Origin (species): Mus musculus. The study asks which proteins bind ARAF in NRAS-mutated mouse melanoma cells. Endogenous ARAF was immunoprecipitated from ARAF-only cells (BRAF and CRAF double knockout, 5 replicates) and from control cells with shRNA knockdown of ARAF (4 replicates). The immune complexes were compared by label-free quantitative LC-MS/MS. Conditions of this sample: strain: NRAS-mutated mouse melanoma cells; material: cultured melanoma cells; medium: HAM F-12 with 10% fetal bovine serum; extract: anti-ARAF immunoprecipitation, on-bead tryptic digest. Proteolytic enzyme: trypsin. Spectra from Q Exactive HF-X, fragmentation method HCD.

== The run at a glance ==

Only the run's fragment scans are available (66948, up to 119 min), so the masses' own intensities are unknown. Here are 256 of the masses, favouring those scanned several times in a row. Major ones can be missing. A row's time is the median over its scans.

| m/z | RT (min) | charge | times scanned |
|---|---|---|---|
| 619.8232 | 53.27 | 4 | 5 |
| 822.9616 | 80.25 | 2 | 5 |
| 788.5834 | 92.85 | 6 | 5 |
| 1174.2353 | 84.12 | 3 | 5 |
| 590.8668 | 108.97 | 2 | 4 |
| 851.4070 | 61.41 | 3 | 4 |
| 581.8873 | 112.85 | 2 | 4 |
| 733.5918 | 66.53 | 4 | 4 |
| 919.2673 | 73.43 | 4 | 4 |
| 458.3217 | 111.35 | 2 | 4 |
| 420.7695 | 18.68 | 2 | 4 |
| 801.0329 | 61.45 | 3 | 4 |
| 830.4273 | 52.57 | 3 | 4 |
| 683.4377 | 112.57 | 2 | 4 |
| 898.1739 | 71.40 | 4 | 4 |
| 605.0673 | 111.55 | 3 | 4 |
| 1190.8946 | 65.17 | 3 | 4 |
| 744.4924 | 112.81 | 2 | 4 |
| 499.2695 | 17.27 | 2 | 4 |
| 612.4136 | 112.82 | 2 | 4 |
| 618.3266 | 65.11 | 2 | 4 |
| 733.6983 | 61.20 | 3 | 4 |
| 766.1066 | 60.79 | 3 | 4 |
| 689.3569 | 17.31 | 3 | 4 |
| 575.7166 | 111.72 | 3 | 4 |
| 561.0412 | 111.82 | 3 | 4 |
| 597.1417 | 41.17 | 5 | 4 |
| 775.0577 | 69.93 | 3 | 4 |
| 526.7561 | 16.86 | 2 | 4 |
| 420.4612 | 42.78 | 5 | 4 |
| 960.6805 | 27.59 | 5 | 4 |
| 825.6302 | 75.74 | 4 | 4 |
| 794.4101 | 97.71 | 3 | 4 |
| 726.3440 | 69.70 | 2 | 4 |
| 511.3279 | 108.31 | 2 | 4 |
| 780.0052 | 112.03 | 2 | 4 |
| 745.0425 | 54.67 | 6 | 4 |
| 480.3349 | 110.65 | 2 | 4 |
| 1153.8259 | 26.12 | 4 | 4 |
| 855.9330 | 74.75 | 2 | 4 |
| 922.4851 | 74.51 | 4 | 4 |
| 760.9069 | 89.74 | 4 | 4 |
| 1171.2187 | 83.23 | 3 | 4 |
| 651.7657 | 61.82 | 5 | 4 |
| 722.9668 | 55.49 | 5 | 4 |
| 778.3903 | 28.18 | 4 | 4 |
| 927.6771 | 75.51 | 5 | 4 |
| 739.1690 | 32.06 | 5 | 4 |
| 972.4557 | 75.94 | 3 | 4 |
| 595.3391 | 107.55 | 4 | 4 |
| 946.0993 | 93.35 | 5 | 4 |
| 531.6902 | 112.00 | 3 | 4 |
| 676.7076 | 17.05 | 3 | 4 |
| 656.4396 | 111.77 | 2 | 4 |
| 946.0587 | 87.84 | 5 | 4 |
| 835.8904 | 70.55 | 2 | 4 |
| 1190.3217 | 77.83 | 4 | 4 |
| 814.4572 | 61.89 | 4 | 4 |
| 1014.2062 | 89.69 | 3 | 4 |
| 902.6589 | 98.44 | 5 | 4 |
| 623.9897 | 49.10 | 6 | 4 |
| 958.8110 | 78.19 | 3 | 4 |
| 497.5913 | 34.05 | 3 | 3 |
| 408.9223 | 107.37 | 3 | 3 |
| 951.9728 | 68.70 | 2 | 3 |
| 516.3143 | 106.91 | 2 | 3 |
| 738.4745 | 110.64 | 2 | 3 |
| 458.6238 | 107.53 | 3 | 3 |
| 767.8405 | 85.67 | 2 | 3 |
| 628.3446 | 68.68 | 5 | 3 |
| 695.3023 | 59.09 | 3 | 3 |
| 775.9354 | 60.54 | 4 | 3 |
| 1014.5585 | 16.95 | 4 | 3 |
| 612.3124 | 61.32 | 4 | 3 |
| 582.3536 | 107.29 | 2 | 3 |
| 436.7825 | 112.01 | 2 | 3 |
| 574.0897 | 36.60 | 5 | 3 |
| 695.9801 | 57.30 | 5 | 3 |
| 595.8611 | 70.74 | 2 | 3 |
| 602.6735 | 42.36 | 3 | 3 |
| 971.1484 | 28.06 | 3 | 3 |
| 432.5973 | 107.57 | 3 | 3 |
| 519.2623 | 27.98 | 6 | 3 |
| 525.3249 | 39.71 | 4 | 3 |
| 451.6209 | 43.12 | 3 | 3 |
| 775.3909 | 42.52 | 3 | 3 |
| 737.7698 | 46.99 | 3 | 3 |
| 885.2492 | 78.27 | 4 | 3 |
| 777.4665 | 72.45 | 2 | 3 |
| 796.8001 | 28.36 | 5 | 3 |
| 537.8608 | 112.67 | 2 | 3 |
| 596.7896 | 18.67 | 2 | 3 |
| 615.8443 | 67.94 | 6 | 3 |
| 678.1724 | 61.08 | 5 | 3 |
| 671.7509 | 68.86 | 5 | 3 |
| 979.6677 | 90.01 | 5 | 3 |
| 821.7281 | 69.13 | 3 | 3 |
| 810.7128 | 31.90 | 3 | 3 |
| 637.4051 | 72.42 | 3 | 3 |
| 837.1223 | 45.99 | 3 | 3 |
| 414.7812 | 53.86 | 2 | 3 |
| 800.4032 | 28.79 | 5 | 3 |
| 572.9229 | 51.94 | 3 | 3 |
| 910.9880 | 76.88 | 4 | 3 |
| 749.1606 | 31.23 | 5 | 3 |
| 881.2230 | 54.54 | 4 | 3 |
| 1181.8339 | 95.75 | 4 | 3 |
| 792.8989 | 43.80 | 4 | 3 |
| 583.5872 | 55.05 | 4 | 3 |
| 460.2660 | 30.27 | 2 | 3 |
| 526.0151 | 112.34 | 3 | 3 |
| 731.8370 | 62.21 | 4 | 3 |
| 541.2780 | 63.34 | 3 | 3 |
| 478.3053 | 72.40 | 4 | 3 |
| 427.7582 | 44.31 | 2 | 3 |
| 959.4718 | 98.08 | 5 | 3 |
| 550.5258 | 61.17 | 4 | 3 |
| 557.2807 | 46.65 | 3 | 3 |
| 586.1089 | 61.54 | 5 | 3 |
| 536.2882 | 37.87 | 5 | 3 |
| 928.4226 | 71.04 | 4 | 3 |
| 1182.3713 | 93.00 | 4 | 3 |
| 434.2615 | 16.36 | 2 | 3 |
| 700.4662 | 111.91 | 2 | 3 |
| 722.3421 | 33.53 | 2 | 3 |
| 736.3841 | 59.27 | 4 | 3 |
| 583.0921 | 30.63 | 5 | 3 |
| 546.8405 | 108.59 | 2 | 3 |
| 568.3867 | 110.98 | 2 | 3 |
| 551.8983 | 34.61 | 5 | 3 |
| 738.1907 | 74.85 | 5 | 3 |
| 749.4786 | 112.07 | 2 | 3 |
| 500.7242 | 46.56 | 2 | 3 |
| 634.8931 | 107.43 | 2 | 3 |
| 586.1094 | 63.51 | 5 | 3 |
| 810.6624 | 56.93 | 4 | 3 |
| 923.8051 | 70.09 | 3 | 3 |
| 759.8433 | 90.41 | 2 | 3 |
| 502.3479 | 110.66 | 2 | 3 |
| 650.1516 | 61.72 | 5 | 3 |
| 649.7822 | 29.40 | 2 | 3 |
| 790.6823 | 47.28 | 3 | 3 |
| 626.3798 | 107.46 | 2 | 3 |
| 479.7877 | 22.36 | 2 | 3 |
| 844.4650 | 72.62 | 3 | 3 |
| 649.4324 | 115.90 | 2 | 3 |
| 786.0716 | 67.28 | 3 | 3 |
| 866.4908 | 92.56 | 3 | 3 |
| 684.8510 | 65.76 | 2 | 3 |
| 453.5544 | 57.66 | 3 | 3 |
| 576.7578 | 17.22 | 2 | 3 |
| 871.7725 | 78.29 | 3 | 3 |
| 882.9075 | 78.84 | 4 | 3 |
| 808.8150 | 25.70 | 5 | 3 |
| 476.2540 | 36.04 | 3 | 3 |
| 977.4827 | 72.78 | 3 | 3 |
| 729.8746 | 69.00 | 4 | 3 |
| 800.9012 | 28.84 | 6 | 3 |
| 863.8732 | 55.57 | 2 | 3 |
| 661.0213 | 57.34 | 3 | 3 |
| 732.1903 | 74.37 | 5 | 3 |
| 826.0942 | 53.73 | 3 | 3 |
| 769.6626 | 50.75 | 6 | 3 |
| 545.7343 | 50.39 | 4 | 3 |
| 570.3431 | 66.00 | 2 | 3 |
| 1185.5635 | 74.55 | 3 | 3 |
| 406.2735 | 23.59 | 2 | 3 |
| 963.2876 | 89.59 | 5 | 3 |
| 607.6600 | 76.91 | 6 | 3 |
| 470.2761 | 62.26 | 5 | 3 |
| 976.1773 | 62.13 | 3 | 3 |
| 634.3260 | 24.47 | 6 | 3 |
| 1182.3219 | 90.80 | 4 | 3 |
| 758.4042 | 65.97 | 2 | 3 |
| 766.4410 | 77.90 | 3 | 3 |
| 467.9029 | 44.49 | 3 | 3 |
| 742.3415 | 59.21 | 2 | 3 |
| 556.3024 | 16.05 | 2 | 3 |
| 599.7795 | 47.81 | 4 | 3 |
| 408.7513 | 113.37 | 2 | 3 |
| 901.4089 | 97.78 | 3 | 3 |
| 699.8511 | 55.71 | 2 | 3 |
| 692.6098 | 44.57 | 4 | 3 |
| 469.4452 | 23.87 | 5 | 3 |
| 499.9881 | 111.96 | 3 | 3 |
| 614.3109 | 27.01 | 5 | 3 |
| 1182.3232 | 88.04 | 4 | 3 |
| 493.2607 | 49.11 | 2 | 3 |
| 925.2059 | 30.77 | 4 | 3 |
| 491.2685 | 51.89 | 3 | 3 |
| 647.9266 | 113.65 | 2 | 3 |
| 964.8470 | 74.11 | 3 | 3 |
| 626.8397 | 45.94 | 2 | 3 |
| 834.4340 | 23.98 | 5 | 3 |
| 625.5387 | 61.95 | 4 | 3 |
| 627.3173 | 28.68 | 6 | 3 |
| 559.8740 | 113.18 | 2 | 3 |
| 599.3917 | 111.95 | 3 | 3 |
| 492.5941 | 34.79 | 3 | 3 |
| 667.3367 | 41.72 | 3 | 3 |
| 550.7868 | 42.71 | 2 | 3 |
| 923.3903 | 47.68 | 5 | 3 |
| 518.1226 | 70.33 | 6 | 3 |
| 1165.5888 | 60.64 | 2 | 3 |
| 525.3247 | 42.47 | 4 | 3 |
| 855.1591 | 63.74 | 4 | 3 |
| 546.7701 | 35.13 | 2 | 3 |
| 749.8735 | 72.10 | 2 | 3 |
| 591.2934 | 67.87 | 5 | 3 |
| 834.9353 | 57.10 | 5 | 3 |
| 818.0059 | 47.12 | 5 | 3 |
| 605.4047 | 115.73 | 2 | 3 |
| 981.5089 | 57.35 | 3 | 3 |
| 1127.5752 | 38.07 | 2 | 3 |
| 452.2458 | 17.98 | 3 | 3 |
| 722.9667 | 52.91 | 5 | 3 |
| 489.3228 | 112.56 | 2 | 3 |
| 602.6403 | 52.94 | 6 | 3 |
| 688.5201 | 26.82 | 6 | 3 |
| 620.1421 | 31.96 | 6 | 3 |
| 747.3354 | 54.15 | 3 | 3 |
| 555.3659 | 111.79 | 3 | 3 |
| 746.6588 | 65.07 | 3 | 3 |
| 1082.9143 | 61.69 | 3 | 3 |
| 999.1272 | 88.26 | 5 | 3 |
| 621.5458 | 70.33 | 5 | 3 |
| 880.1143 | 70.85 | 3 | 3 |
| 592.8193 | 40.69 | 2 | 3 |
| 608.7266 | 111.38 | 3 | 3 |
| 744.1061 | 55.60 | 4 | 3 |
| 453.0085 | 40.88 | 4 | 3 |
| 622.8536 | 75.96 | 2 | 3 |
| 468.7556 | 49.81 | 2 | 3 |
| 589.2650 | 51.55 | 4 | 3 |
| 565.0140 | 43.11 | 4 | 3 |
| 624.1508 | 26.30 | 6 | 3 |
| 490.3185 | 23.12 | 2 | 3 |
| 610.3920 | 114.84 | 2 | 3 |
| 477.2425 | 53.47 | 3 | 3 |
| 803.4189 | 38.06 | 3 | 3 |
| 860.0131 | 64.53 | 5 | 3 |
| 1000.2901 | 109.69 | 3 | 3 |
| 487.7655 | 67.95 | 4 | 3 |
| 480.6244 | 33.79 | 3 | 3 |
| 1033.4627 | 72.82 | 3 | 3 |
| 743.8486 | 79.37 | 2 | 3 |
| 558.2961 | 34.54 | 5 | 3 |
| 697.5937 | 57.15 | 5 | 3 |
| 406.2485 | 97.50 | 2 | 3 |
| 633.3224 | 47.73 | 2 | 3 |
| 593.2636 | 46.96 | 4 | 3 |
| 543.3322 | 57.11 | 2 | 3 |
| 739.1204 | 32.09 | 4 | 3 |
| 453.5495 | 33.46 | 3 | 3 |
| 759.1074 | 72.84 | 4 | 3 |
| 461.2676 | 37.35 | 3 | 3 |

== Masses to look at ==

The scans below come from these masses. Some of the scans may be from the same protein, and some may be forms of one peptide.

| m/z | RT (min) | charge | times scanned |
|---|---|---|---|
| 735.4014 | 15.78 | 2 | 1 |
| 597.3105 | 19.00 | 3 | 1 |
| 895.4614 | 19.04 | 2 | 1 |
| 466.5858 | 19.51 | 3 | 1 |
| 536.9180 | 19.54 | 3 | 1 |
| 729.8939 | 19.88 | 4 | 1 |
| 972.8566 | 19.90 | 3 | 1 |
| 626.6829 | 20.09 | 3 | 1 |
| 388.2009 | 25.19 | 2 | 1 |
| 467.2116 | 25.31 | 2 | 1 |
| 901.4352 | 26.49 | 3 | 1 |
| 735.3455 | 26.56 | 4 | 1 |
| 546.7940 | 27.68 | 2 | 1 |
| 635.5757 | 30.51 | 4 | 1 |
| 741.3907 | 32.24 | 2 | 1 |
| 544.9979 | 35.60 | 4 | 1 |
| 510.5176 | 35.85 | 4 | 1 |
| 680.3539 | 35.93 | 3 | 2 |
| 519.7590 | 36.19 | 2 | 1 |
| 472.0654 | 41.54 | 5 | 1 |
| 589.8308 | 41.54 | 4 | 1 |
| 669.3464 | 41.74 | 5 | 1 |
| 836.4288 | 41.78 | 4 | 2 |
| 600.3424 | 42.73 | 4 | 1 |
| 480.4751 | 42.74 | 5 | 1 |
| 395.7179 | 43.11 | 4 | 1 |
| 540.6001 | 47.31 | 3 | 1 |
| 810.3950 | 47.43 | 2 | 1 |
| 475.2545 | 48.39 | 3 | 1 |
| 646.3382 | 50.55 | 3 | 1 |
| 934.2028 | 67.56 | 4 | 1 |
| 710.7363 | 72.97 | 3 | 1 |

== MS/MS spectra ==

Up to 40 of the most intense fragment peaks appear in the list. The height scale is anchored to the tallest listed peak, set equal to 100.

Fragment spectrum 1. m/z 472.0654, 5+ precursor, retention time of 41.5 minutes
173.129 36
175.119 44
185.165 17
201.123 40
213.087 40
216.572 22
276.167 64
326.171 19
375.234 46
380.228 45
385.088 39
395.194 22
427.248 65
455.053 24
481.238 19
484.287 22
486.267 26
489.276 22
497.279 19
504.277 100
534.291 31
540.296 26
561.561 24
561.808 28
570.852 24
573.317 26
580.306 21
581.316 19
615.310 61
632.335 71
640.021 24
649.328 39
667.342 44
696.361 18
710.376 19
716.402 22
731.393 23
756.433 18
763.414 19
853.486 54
Annotated peaks: y1 (175.119), y4 (489.276), y7 (756.433), y8 (853.486), y8(2+) (427.248), y13(3+) (497.279), y14(3+) (540.296), y15(3+) (573.317), y17(3+) (640.021), b3 (326.171), b14(3+) (534.291), KPGP internal (380.228)
Call: LPDLSLVENKEHKPGPIGKER, probability 90%
Likely also present: TLHEVSLQESIR (3+), giving y3 (375.234), b4 (481.238), y4 (504.277), b5 (580.306), y5 (632.335), b6 (667.342)

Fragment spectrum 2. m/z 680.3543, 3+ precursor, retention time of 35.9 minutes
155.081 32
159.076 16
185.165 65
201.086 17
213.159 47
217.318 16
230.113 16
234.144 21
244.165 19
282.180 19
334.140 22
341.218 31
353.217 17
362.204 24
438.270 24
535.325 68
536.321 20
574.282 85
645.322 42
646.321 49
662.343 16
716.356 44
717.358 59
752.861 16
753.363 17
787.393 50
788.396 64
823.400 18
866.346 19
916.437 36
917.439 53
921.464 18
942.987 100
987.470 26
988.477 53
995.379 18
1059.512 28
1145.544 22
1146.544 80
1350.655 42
Annotated peaks: y2 (244.165), y3 (341.218), y4 (438.270), y5 (535.325), y17(2+) (942.987), b2 (155.081), b14(2+) (752.861), b14(2+)+i (753.363)
Call: GPPFNQERGPSSHLPPPPK, probability 90%
Likely also present: VLSAAEAAAPDGASK (2+), giving b2 (213.159), y2 (234.144), y4 (362.204), y6 (574.282), y7 (645.322), y8 (716.356), y9 (787.393), y10 (916.437), y11 (987.470), y13 (1145.544)

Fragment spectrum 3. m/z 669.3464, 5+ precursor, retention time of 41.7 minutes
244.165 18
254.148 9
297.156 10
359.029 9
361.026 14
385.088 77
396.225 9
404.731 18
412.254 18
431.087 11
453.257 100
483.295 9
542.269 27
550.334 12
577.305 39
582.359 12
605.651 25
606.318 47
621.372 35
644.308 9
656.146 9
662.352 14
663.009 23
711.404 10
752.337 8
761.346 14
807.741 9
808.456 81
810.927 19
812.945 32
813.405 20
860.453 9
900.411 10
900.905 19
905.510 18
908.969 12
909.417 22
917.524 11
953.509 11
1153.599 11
Annotated peaks: y2 (244.165), y4 (412.254), y5 (483.295), y6 (582.359), y7 (711.404), y8 (808.456), y8(2+) (404.731), y9 (905.510), y9(2+) (453.257), b13(2+) (761.346), b16(2+) (909.417), b23(3+) (813.405), b13-18(2+) (752.337), b16-18(2+) (900.411), b16-17(2+) (900.905), PGV internal (254.148), PAQ internal (297.156), PGVAA internal (396.225), PKPGVA internal (550.334)
Call: QEQHEEEKAPEVSPAQPKPGVAAPPEVAPAPK, probability 90%

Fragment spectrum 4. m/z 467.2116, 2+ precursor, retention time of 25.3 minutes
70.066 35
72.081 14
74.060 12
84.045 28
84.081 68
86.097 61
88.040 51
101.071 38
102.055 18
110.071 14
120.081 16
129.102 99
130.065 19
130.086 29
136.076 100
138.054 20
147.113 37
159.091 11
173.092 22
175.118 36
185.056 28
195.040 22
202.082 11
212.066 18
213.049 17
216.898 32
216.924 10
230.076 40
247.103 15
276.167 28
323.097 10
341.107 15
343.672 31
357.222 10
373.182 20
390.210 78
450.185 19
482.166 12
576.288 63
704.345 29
Annotated peaks: y1 (175.118), y2 (276.167), y3 (390.210), y4 (576.288), y5 (704.345), b2 (230.076), y3-17 (373.182), y5-18(2+) (343.672), b2-18 (212.066), b2-17 (213.049), b3-17 (341.107), a1 (88.040), a2 (202.082), immonium T (74.060), immonium Q-17 (84.045), immonium Q (101.071), immonium W (159.091)
Call: DNQWNTR, probability 99%

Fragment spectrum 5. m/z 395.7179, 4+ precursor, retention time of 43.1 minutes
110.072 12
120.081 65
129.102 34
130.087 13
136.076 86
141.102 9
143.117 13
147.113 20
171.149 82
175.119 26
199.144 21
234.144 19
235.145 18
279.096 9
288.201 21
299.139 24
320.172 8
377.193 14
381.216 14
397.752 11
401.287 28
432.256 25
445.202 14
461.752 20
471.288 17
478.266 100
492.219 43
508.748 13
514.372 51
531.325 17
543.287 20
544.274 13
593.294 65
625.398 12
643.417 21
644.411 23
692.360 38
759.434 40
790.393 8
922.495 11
Annotated peaks: y1 (147.113), y6(2+) (397.752), y7(2+) (471.288), b2 (320.172), b3 (377.193), b4 (492.219), y1-18 (129.102), y1-17 (130.087), immonium H (110.072), immonium F (120.081), immonium Y (136.076)
Call: RYGDFFIRQIHK, probability 99%
Likely also present: SKDNVELILR (3+), giving y1 (175.119), y2 (288.201), y3 (401.287), b4 (445.202), y4 (514.372), b5 (544.274), y5 (643.417)

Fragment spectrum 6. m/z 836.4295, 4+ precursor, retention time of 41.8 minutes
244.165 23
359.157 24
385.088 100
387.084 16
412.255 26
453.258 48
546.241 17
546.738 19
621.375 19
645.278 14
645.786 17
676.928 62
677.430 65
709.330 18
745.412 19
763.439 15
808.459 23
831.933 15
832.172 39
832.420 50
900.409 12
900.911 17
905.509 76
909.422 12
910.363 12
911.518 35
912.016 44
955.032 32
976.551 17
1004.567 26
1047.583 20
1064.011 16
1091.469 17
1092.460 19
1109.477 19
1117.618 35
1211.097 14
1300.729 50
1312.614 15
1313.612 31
Same neutral mass as scan 3, in a different charge state and at about the same time. Recurring here: that scan's b16(2+), y2, y4, y8, y9 and y9(2+).
Annotated peaks: y2 (244.165), y4 (412.255), y8 (808.459), y9 (905.509), y9(2+) (453.258), y10 (976.551), y11 (1047.583), y14 (1300.729), y16(2+) (763.439), y19(2+) (911.518), y20(2+) (955.032), y21(2+) (1004.567), y23(2+) (1117.618), y23(3+) (745.412), b7 (910.363), b9 (1109.477), b16(2+) (909.422), b9-18 (1091.469), b9-17 (1092.460), b9-18(2+) (546.241), b9-17(2+) (546.738), b16-18(2+) (900.409), b16-17(2+) (900.911), b23-17(2+) (1211.097), precursor-18(4+) (831.933), precursor-17(4+) (832.172), precursor-17(4+)+i (832.420), y19(2+)+i (912.016)
Call: QEQHEEEKAPEVSPAQPKPGVAAPPEVAPAPK, probability 90%

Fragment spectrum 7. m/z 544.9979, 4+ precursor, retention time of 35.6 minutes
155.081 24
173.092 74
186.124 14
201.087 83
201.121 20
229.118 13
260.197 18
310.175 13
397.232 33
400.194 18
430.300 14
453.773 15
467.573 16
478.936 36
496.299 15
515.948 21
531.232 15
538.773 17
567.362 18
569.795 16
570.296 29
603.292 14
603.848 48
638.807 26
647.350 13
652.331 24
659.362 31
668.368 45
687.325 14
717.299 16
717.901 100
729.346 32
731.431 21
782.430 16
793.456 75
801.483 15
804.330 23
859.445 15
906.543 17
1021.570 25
Annotated peaks: y4 (496.299), y7 (859.445), y12(2+) (687.325), b3 (400.194), b4 (531.232), b6 (717.299), b7 (804.330)
Call: RDQMEGSPNSSESFEHIAR, probability 90%

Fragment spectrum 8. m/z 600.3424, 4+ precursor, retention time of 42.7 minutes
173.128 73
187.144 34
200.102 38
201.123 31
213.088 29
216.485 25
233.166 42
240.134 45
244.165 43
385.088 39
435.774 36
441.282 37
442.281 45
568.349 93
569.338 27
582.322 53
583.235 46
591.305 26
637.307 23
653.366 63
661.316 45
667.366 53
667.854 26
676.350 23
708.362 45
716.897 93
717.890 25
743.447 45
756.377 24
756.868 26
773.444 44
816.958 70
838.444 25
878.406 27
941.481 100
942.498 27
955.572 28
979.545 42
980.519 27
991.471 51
Annotated peaks: y6 (568.349), y12(2+) (667.366), y13(2+) (716.897), y14(2+) (773.444), y15(2+) (816.958), y18(2+) (979.545), b2 (200.102), b4 (441.282), b6 (653.366)
Call: AQKLPDLSLVENKEHKPGPIGK, probability 90%

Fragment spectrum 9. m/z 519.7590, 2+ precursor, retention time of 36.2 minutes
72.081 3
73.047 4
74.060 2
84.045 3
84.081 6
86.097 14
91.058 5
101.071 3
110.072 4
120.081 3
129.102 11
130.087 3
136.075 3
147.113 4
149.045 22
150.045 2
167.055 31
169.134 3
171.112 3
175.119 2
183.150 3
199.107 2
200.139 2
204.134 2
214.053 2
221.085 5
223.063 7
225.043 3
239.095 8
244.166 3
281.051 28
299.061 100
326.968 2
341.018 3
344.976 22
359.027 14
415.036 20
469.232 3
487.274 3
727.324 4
Annotated peaks: y1 (147.113), y7 (727.324), y9(2+) (469.232), b2 (199.107), y1-18 (129.102), y1-17 (130.087), a1 (74.060), a2 (171.112), immonium K-17 (84.081), immonium L/I (86.097), immonium F (120.081)
Call: TPLSGSDSFK, probability 90%

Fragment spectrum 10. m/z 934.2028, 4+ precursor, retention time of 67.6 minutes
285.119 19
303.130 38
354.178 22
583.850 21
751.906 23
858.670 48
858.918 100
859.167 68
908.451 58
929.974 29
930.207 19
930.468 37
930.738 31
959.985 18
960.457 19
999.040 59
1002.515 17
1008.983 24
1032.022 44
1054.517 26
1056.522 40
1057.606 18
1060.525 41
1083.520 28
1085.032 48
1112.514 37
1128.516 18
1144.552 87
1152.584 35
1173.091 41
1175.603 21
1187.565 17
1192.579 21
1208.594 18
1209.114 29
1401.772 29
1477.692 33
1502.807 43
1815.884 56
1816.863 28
Annotated peaks: y9 (1057.606), y12 (1401.772), y13 (1502.807), y13(2+) (751.906), y18(2+) (1002.515), y21(2+) (1152.584), y22(2+) (1209.114), y31(3+) (1144.552), y33(3+) (1192.579), b4 (303.130), b4-18 (285.119)
Call: SAGSPSSDQDEKQLGQDESTAITSEQNDILKVVEK, probability 60%

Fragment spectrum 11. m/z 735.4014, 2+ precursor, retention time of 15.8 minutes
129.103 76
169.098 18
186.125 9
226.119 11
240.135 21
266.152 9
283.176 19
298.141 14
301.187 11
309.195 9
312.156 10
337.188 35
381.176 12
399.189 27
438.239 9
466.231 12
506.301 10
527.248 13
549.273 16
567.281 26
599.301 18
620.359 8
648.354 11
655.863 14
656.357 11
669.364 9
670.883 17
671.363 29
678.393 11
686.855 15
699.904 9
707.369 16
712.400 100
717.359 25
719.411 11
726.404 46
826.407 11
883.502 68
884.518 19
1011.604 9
Annotated peaks: y7 (883.502), y8 (1011.604), y8(2+) (506.301), y10(2+) (620.359), y11(2+) (670.883), y1-18 (129.103), b3-18 (312.156), precursor-18(2+) (726.404)
Call: ETVEKPEEKPRK, probability 90%

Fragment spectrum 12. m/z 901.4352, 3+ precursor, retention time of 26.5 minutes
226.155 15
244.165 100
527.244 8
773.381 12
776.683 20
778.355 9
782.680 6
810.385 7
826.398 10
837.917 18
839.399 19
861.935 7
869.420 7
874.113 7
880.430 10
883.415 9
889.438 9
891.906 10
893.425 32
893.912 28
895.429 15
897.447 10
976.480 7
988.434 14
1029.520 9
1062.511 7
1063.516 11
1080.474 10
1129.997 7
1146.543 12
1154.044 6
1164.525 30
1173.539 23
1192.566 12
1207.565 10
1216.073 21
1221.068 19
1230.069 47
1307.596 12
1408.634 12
Annotated peaks: y2 (244.165), y21(2+) (1146.543), y22(3+) (810.385), y23(3+) (839.399), b18(2+) (988.434), b20(2+) (1080.474), b21(2+) (1129.997), b23(2+) (1230.069), y2-18 (226.155), b22-18(2+) (1164.525), b23-18(2+) (1221.068), precursor-18(3+) (895.429)
Call: SVSHGSNHAQNAEEQRNEPSVSIPK, probability 90%

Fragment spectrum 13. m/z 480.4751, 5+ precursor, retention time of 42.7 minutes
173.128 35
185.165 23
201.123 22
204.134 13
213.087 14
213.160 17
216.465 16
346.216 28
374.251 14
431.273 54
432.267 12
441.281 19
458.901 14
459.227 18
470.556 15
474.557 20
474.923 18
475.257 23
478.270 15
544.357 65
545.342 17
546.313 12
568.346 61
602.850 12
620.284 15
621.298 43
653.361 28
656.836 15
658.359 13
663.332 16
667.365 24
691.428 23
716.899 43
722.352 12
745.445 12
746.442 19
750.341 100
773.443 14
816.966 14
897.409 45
Same neutral mass as scan 8, in a different charge state and at about the same time. Shared peaks include scan 8's b4, b6, y6, y12(2+), y13(2+), y14(2+) and y15(2+).
Annotated peaks: y2 (204.134), y6 (568.346), y11(2+) (602.850), y12(2+) (667.365), y13(2+) (716.899), y13(3+) (478.270), y14(2+) (773.443), y15(2+) (816.966), b4 (441.281), b6 (653.361), y12-18(2+) (658.359)
Call: AQKLPDLSLVENKEHKPGPIGK, probability 90%

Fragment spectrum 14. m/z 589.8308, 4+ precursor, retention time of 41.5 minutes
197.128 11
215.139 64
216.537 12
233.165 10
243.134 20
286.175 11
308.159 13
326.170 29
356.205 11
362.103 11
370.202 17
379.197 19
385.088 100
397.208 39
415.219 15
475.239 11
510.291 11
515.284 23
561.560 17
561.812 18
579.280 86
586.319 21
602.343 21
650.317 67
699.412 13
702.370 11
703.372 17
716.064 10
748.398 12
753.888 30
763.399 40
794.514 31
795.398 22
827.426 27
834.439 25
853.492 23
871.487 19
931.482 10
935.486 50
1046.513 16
Annotated peaks: y6 (699.412), y8 (853.492), y19(3+) (716.064), y20(3+) (748.398), y20(4+) (561.560), b3 (326.170), y7-17(2+) (370.202), b3-18 (308.159), y20(4+)+i (561.812)
Call: LPDLSLVENKEHKPGPIGKER, probability 90%
Likely also present: EITALAPSTM[+15.9949]K (2+), giving b2 (243.134), b4 (415.219), y5 (579.280), y6 (650.317), y7 (763.399), y8 (834.439), y9 (935.486)

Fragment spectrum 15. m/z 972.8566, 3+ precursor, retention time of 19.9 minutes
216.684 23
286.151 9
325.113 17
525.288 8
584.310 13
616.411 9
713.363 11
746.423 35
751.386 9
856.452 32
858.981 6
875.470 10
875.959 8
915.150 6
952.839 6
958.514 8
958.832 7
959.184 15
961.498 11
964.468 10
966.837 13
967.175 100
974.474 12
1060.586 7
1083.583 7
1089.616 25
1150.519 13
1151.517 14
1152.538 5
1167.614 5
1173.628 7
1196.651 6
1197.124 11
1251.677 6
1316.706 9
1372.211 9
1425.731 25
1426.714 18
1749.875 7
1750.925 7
Annotated peaks: y4 (525.288), y6 (751.386), y12 (1425.731), y12(2+) (713.363), y15(2+) (875.470), y18(2+) (1060.586), y20(2+) (1173.628), y21(2+) (1251.677), b2 (286.151), b9 (1167.614), b9(2+) (584.310), b12(2+) (746.423), b14(2+) (858.981), b18(2+) (1083.583), b20(2+) (1196.651), y23-17(2+) (1372.211), precursor-18(3+) (966.837), precursor-17(3+) (967.175)
Call: REERPENKKPVKPQSSFKPENHVR, probability 90%

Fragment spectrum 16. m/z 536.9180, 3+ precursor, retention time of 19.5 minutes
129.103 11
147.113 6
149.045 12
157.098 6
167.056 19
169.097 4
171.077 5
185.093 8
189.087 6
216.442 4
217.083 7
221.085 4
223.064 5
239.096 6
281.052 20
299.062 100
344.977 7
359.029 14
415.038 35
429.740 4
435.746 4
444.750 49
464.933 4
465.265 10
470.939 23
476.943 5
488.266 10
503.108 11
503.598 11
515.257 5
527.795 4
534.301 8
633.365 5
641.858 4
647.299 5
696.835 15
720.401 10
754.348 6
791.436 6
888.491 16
Annotated peaks: y1 (147.113), y11(2+) (647.299), y12(2+) (696.835), y13(2+) (754.348), b2 (217.083), y1-18 (129.103), a2 (189.087)
Call: TDVARDSTETEEQK, probability 90%

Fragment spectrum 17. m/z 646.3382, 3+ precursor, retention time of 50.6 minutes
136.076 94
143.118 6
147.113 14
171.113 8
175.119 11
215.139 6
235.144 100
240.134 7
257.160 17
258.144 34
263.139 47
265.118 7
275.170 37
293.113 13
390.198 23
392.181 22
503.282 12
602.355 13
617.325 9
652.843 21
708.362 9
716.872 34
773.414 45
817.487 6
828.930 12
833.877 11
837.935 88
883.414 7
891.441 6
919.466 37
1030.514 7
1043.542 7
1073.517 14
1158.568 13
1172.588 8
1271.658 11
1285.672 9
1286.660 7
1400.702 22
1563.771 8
Annotated peaks: y1 (147.113), y2 (275.170), y3 (390.198), y4 (503.282), y5 (602.355), y8 (891.441), y11(2+) (617.325), y12(2+) (652.843), y13(2+) (716.872), y14(2+) (773.414), y15(2+) (837.935), y16(2+) (919.466), b2 (263.139), b3 (392.181), y2-18 (257.160), y2-17 (258.144), y12-18 (1286.660), y13-17(2+) (708.362), y15-18(2+) (828.930), a2 (235.144), YE-28 internal (265.118), YE internal (293.113), immonium Y (136.076)
Call: VYELQASRVSSDVIDQK, probability 99%

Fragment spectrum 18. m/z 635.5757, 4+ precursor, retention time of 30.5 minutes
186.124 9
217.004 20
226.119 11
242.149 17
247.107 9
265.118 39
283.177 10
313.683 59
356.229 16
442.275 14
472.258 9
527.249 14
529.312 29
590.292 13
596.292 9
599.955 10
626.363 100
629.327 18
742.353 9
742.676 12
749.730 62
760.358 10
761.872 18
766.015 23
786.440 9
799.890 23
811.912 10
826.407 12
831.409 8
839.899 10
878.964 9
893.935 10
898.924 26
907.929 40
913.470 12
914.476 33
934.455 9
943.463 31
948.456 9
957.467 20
Annotated peaks: y4 (442.275), y5 (529.312), y6 (626.363), y6(2+) (313.683), y19(3+) (749.730), b14(2+) (907.929), b15(2+) (957.467), b14-18(2+) (898.924), b15-18(2+) (948.456), a2 (265.118), PQ internal (226.119)
Call: EYPQYRDNKPRTEHVPSGPLR, probability 90%

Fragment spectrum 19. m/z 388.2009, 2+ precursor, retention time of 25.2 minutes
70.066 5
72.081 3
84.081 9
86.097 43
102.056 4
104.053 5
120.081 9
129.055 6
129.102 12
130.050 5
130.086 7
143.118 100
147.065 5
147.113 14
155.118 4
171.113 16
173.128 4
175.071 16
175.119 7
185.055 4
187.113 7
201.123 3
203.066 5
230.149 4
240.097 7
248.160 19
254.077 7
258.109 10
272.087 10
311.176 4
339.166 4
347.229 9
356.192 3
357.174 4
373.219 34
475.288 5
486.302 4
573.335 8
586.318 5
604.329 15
Annotated peaks: y1 (175.119), y3 (373.219), y4 (486.302), y5 (573.335), b2 (203.066), y3-17 (356.192), b2-18 (185.055), b3-18 (272.087), a2 (175.071), immonium P (70.066), immonium L/I (86.097)
Call: DSSLPTR, probability 95%

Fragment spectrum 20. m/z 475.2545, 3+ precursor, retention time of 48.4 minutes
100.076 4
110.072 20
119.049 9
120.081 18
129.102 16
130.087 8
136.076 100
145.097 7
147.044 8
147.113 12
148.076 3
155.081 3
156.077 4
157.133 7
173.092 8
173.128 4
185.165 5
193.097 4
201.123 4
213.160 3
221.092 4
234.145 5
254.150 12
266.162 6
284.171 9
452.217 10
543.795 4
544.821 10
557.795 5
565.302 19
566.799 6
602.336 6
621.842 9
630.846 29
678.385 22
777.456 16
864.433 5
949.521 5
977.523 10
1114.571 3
Annotated peaks: y1 (147.113), y2 (284.171), y8(2+) (544.821), y9(2+) (602.336), y10(2+) (630.846), b2 (221.092), y1-18 (129.102), y1-17 (130.087), y2-18 (266.162), y10-18(2+) (621.842), a2 (193.097), immonium H (110.072), immonium F (120.081), immonium Y (136.076)
Call: YGDFFIRQIHK, probability 99%

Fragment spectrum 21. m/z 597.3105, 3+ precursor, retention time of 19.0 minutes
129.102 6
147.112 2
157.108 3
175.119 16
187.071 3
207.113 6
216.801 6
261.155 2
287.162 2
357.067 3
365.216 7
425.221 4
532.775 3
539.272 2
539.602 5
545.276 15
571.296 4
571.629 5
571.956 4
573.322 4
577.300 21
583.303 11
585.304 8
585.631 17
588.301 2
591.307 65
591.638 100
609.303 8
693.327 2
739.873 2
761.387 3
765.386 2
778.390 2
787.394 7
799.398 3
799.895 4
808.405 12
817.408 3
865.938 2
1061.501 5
Annotated peaks: y1 (175.119), y4 (573.322), y4(2+) (287.162), y14(2+) (817.408), y14(3+) (545.276), b6 (693.327), b7(2+) (425.221), b11(2+) (609.303), b14(2+) (808.405), y1-18 (157.108), y13-17(2+) (765.386), b14-18(2+) (799.398), b14-17(2+) (799.895), precursor-18(3+) (591.307), precursor-17(3+) (591.638)
Call: RSFSSQRPGVDRQNR, probability 90%

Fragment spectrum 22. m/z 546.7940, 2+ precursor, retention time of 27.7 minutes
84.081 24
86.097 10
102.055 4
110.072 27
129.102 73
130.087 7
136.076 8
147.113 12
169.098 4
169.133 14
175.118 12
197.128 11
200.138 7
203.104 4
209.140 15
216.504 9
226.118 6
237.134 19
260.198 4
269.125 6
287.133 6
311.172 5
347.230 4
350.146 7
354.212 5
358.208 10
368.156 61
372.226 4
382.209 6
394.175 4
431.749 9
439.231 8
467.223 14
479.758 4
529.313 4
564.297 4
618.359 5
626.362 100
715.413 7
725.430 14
Annotated peaks: y1 (175.118), y5 (529.313), y6 (626.362), y7 (725.430), y8(2+) (431.749), b3 (368.156), b4 (467.223), y7-18(2+) (354.212), b3-18 (350.146), a2 (203.104), a4 (439.231), VP-28 internal (169.133), VP internal (197.128), HV-28 internal (209.140), HV internal (237.134), immonium L/I (86.097), immonium E (102.055), immonium H (110.072)
Call: TEHVPSGPLR, probability 99%

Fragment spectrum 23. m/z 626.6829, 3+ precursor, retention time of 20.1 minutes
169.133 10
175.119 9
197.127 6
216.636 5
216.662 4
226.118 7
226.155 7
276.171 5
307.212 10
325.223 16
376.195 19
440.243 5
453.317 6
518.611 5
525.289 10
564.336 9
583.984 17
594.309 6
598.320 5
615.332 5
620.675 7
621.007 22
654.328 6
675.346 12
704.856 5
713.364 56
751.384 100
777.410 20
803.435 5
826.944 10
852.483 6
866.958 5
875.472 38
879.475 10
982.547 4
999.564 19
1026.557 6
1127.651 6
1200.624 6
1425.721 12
Against scan 15, this peptide measures about 1038.52 Da lighter. Recurring here: scan 15's y4, y6, y12, y12(2+) and y15(2+).
Annotated peaks: y1 (175.119), y4 (525.289), y5 (654.328), y6 (751.384), y6(2+) (376.195), y7 (879.475), y7(2+) (440.243), y8 (1026.557), y12 (1425.721), y12(2+) (713.364), y13(2+) (777.410), y13(3+) (518.611), y14(2+) (826.944), y15(2+) (875.472), y15(3+) (583.984), b2 (226.155), b3 (325.223), b4 (453.317), b8 (852.483), b9 (999.564), b10 (1127.651), b10(2+) (564.336), y12-17(2+) (704.856), y15-17(2+) (866.958), b3-18 (307.212), precursor-18(3+) (620.675), precursor-17(3+) (621.007), PV-28 internal (169.133), PV internal (197.127), PQ internal (226.118), FK internal (276.171), PQSSFK internal (675.346)
Call: KPVKPQSSFKPENHVR, probability 99%

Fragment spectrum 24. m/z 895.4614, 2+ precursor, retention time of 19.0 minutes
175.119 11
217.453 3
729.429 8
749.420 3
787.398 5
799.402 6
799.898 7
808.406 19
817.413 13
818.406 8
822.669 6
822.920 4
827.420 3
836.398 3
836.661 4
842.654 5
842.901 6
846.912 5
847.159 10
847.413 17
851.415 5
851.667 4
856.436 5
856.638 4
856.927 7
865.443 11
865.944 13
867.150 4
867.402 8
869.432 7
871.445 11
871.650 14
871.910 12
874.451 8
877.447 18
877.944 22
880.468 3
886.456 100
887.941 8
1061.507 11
Annotated peaks: y1 (175.119), y5 (729.429), b8 (847.413), b10 (1061.507), b14(2+) (808.406), y6-17 (827.420), b14-18(2+) (799.402), b14-17(2+) (799.898), precursor-18(2+) (886.456)
Call: SFSSQRPGVDRQNRR, probability 60%

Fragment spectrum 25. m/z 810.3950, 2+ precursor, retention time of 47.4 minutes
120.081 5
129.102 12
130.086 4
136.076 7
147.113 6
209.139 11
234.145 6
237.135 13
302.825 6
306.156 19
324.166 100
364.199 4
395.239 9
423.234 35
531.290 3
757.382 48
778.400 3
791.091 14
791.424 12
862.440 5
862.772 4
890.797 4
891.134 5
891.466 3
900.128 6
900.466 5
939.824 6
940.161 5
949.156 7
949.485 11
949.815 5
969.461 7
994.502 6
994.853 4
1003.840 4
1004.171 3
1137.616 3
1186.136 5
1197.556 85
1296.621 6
Annotated peaks: y4 (531.290), y6 (757.382), y8 (969.461), y10 (1197.556), y11 (1296.621), b3 (324.166), b4 (423.234), b3-18 (306.156), a4 (395.239), VH-28 internal (209.139), VH internal (237.135)
Call: SVHVPMPDPEVQER, probability 90%

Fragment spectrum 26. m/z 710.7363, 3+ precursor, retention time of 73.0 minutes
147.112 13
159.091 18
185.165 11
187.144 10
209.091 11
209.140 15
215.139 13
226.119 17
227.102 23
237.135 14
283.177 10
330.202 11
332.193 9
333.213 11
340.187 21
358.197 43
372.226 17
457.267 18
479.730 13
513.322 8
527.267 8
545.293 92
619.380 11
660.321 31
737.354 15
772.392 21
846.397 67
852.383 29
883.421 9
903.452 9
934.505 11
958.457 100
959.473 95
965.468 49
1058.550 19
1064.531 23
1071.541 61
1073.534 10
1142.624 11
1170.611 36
Annotated peaks: y1 (147.112), y3 (372.226), b2 (237.135), b8 (934.505), a2 (209.140)
Call: HVLNLLDEIENIKQVPQK, probability 60%

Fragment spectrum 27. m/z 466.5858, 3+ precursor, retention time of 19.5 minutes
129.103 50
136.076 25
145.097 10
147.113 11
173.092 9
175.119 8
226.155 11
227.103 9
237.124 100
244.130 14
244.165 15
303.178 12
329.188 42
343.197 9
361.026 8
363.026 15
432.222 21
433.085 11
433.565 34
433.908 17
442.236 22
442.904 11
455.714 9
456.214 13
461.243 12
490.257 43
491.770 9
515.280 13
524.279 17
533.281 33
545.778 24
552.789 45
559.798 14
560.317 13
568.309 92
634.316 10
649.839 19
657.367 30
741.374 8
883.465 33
Annotated peaks: y1 (175.119), y2 (303.178), y3 (432.222), y4 (560.317), y5 (657.367), y5(2+) (329.188), y7 (883.465), y7(2+) (442.236), y8(2+) (491.770), y11(3+) (442.904), b2 (173.092), b5 (515.280), b7 (741.374), a2 (145.097), DKV internal (343.197)
Call: ATDKVPEPKEQR, probability 99%

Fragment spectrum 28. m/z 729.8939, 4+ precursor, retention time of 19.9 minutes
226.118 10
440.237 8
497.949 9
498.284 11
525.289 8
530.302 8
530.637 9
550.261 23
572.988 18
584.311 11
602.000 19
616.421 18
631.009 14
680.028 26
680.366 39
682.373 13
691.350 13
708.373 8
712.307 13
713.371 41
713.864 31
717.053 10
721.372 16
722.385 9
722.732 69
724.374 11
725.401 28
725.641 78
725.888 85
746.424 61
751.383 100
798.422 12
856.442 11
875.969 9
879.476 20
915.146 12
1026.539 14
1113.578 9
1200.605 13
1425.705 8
Same neutral mass as scan 15, in a different charge state and at about the same time. Shared peaks include that scan's b9(2+), b12(2+), y4, y6, y12 and y12(2+).
Annotated peaks: y4 (525.289), y6 (751.383), y7 (879.476), y7(2+) (440.237), y8 (1026.539), y9 (1113.578), y10 (1200.605), y12 (1425.705), y12(2+) (713.371), b9(2+) (584.311), b11(2+) (682.373), b12(2+) (746.424), b12(3+) (497.949), b13(3+) (530.302), b14(3+) (572.988), b15(3+) (602.000), b16(3+) (631.009), b17(3+) (680.028), b18(3+) (722.732), precursor-18(4+) (725.401), precursor-17(4+) (725.641), PQ internal (226.118), b12(3+)+i (498.284), b13(3+)+i (530.637), b17(3+)+i (680.366), precursor-17(4+)+i (725.888)
Call: REERPENKKPVKPQSSFKPENHVR, probability 90%

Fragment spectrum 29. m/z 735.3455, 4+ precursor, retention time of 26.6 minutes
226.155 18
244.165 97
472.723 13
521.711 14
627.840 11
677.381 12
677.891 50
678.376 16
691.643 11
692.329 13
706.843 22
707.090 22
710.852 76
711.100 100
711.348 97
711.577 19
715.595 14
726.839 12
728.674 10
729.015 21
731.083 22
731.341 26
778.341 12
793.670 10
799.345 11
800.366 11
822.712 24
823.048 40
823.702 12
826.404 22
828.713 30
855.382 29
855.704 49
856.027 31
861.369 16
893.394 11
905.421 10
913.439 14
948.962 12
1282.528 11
Annotated peaks: y2 (244.165), y11(2+) (627.840), y16(2+) (913.439), y17(2+) (948.962), b9(2+) (521.711), b21(3+) (799.345), b23(3+) (861.369), y2-18 (226.155), b9-98(2+) (472.723), b23-18(2+) (1282.528), precursor-98(4+) (710.852), precursor-17(4+) (731.083), precursor-98(4+)+i (711.100), precursor-98(4+)+2i (711.348)
Call: RSVS[+79.9663]HGSNHAQNAEEQRNEPSVSIPK, probability 20% or RS[+79.9663]VSHGSNHAQNAEEQRNEPSVSIPK, probability 20% or RSVSHGS[+79.9663]NHAQNAEEQRNEPSVSIPK, probability 15%

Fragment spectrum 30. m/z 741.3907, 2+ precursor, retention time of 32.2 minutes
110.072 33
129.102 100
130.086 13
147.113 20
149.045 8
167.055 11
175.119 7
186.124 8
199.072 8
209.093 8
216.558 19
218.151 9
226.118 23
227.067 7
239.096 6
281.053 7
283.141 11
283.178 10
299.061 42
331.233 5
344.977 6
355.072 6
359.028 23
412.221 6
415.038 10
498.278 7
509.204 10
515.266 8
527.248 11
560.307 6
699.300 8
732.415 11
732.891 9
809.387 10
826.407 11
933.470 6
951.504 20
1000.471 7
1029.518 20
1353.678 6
Annotated peaks: y1 (147.113), y7 (951.504), y11 (1353.678), y1-18 (129.102), y1-17 (130.086), b2-18 (226.118), precursor-17(2+) (732.891)
Call: KDSSLPTRTYWK, probability 90%

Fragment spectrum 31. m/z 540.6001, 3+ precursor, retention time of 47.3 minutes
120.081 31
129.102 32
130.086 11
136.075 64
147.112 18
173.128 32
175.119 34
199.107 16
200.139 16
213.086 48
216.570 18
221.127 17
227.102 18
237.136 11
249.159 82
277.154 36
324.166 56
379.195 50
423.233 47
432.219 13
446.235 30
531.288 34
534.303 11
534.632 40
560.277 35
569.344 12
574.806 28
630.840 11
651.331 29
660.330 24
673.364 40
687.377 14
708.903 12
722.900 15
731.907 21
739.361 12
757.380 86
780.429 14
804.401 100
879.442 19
Same neutral mass as scan 25, in a different charge state and at about the same time. Recurring here: that scan's b3, b4, y4 and y6.
Annotated peaks: y1 (175.119), y3 (432.219), y4 (531.288), y5 (660.330), y6 (757.380), y6(2+) (379.195), b3 (324.166), b4 (423.233), b6 (651.331)
Call: SVHVPMPDPEVQER, probability 99%

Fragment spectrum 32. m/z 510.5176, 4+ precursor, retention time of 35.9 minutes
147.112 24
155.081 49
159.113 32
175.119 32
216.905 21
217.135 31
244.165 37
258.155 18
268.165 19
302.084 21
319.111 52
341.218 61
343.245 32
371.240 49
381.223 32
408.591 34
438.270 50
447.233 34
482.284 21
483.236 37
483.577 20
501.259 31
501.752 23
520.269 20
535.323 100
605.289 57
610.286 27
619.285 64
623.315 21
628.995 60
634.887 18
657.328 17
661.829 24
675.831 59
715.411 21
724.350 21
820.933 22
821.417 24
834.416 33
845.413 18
The same neutral mass as scan 2, at another charge and at about the same time. Shared peaks include scan 2's b2, y2, y3, y4 and y5.
Annotated peaks: y1 (147.112), y2 (244.165), y3 (341.218), y4 (438.270), y5 (535.323), y5(2+) (268.165), y15(2+) (820.933), y17(3+) (628.995), b2 (155.081), b9-18(2+) (483.236), b12-17(2+) (619.285)
Call: GPPFNQERGPSSHLPPPPK, probability 90%

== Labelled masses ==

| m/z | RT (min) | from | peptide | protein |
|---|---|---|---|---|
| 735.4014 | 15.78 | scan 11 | ETVEKPEEKPRK | Prrc2c |
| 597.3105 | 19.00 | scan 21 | RSFSSQRPGVDRQNR | Prrc2c |
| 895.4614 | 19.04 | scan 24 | SFSSQRPGVDRQNRR (uncertain) | Prrc2c, if the peptide is right |
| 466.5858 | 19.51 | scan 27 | ATDKVPEPKEQR | Prrc2c |
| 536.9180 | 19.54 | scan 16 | TDVARDSTETEEQK | Prrc2c |
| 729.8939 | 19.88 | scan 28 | REERPENKKPVKPQSSFKPENHVR | Prrc2c |
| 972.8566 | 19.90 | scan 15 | REERPENKKPVKPQSSFKPENHVR | Prrc2c |
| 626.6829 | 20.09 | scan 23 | KPVKPQSSFKPENHVR | Prrc2c |
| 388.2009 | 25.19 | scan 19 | DSSLPTR | Prrc2c |
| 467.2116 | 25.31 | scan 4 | DNQWNTR | Prrc2c |
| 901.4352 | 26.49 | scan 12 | SVSHGSNHAQNAEEQRNEPSVSIPK | Prrc2c |
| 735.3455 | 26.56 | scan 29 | RSVS[+79.9663]HGSNHAQNAEEQRNEPSVSIPK (only a guess) | Prrc2c, if the peptide is right |
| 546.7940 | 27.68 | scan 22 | TEHVPSGPLR | Prrc2c |
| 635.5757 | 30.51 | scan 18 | EYPQYRDNKPRTEHVPSGPLR | Prrc2c |
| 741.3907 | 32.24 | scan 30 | KDSSLPTRTYWK | Prrc2c |
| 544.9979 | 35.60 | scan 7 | RDQMEGSPNSSESFEHIAR | Prrc2c |
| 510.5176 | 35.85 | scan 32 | GPPFNQERGPSSHLPPPPK | Prrc2c |
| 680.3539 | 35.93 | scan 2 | GPPFNQERGPSSHLPPPPK | Prrc2c |
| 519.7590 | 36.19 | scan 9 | TPLSGSDSFK | Scaf11 |
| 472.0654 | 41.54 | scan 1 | LPDLSLVENKEHKPGPIGKER | Prrc2c |
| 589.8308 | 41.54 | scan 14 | LPDLSLVENKEHKPGPIGKER | Prrc2c |
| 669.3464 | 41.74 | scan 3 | QEQHEEEKAPEVSPAQPKPGVAAPPEVAPAPK | Prrc2c |
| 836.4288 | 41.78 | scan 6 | QEQHEEEKAPEVSPAQPKPGVAAPPEVAPAPK | Prrc2c |
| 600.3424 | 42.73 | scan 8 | AQKLPDLSLVENKEHKPGPIGK | Prrc2c |
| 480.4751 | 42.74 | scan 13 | AQKLPDLSLVENKEHKPGPIGK | Prrc2c |
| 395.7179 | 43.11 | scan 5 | RYGDFFIRQIHK | Eif3l |
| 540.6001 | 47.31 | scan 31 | SVHVPMPDPEVQER | Nkapd1 |
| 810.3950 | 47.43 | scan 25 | SVHVPMPDPEVQER | Nkapd1 |
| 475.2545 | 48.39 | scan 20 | YGDFFIRQIHK | Eif3l |
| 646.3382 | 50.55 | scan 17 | VYELQASRVSSDVIDQK | Eif3l |
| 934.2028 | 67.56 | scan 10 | SAGSPSSDQDEKQLGQDESTAITSEQNDILKVVEK (uncertain) | Prrc2c, if the peptide is right |
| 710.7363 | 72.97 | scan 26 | HVLNLLDEIENIKQVPQK (uncertain) | Exoc4, if the peptide is right |

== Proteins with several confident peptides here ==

- Scans 1, 2, 3, 4, 6, 7, 8, 11, 12, 13, 14, 15, 16, 18, 19, 21, 22, 23, 27, 28, 30 and 32: 17 peptides of Protein PRRC2C (Prrc2c, Q3TLH4). These scans cover residues 90-121, 394-412, 749-767, 835-848, 899-923, 933-944, 1134-1145, 1190-1210, 1262-1285, 1345-1351, 1513-1527, 2028-2039 and 2050-2073 of its 2846 residues. Scans 10, 24 and 29 may belong here too.
- Scans 5, 17 and 20: 3 peptides of Eukaryotic translation initiation factor 3 subunit L (Eif3l, Q8QZY1). These scans cover residues 71-87 and 538-549 of its 564 residues.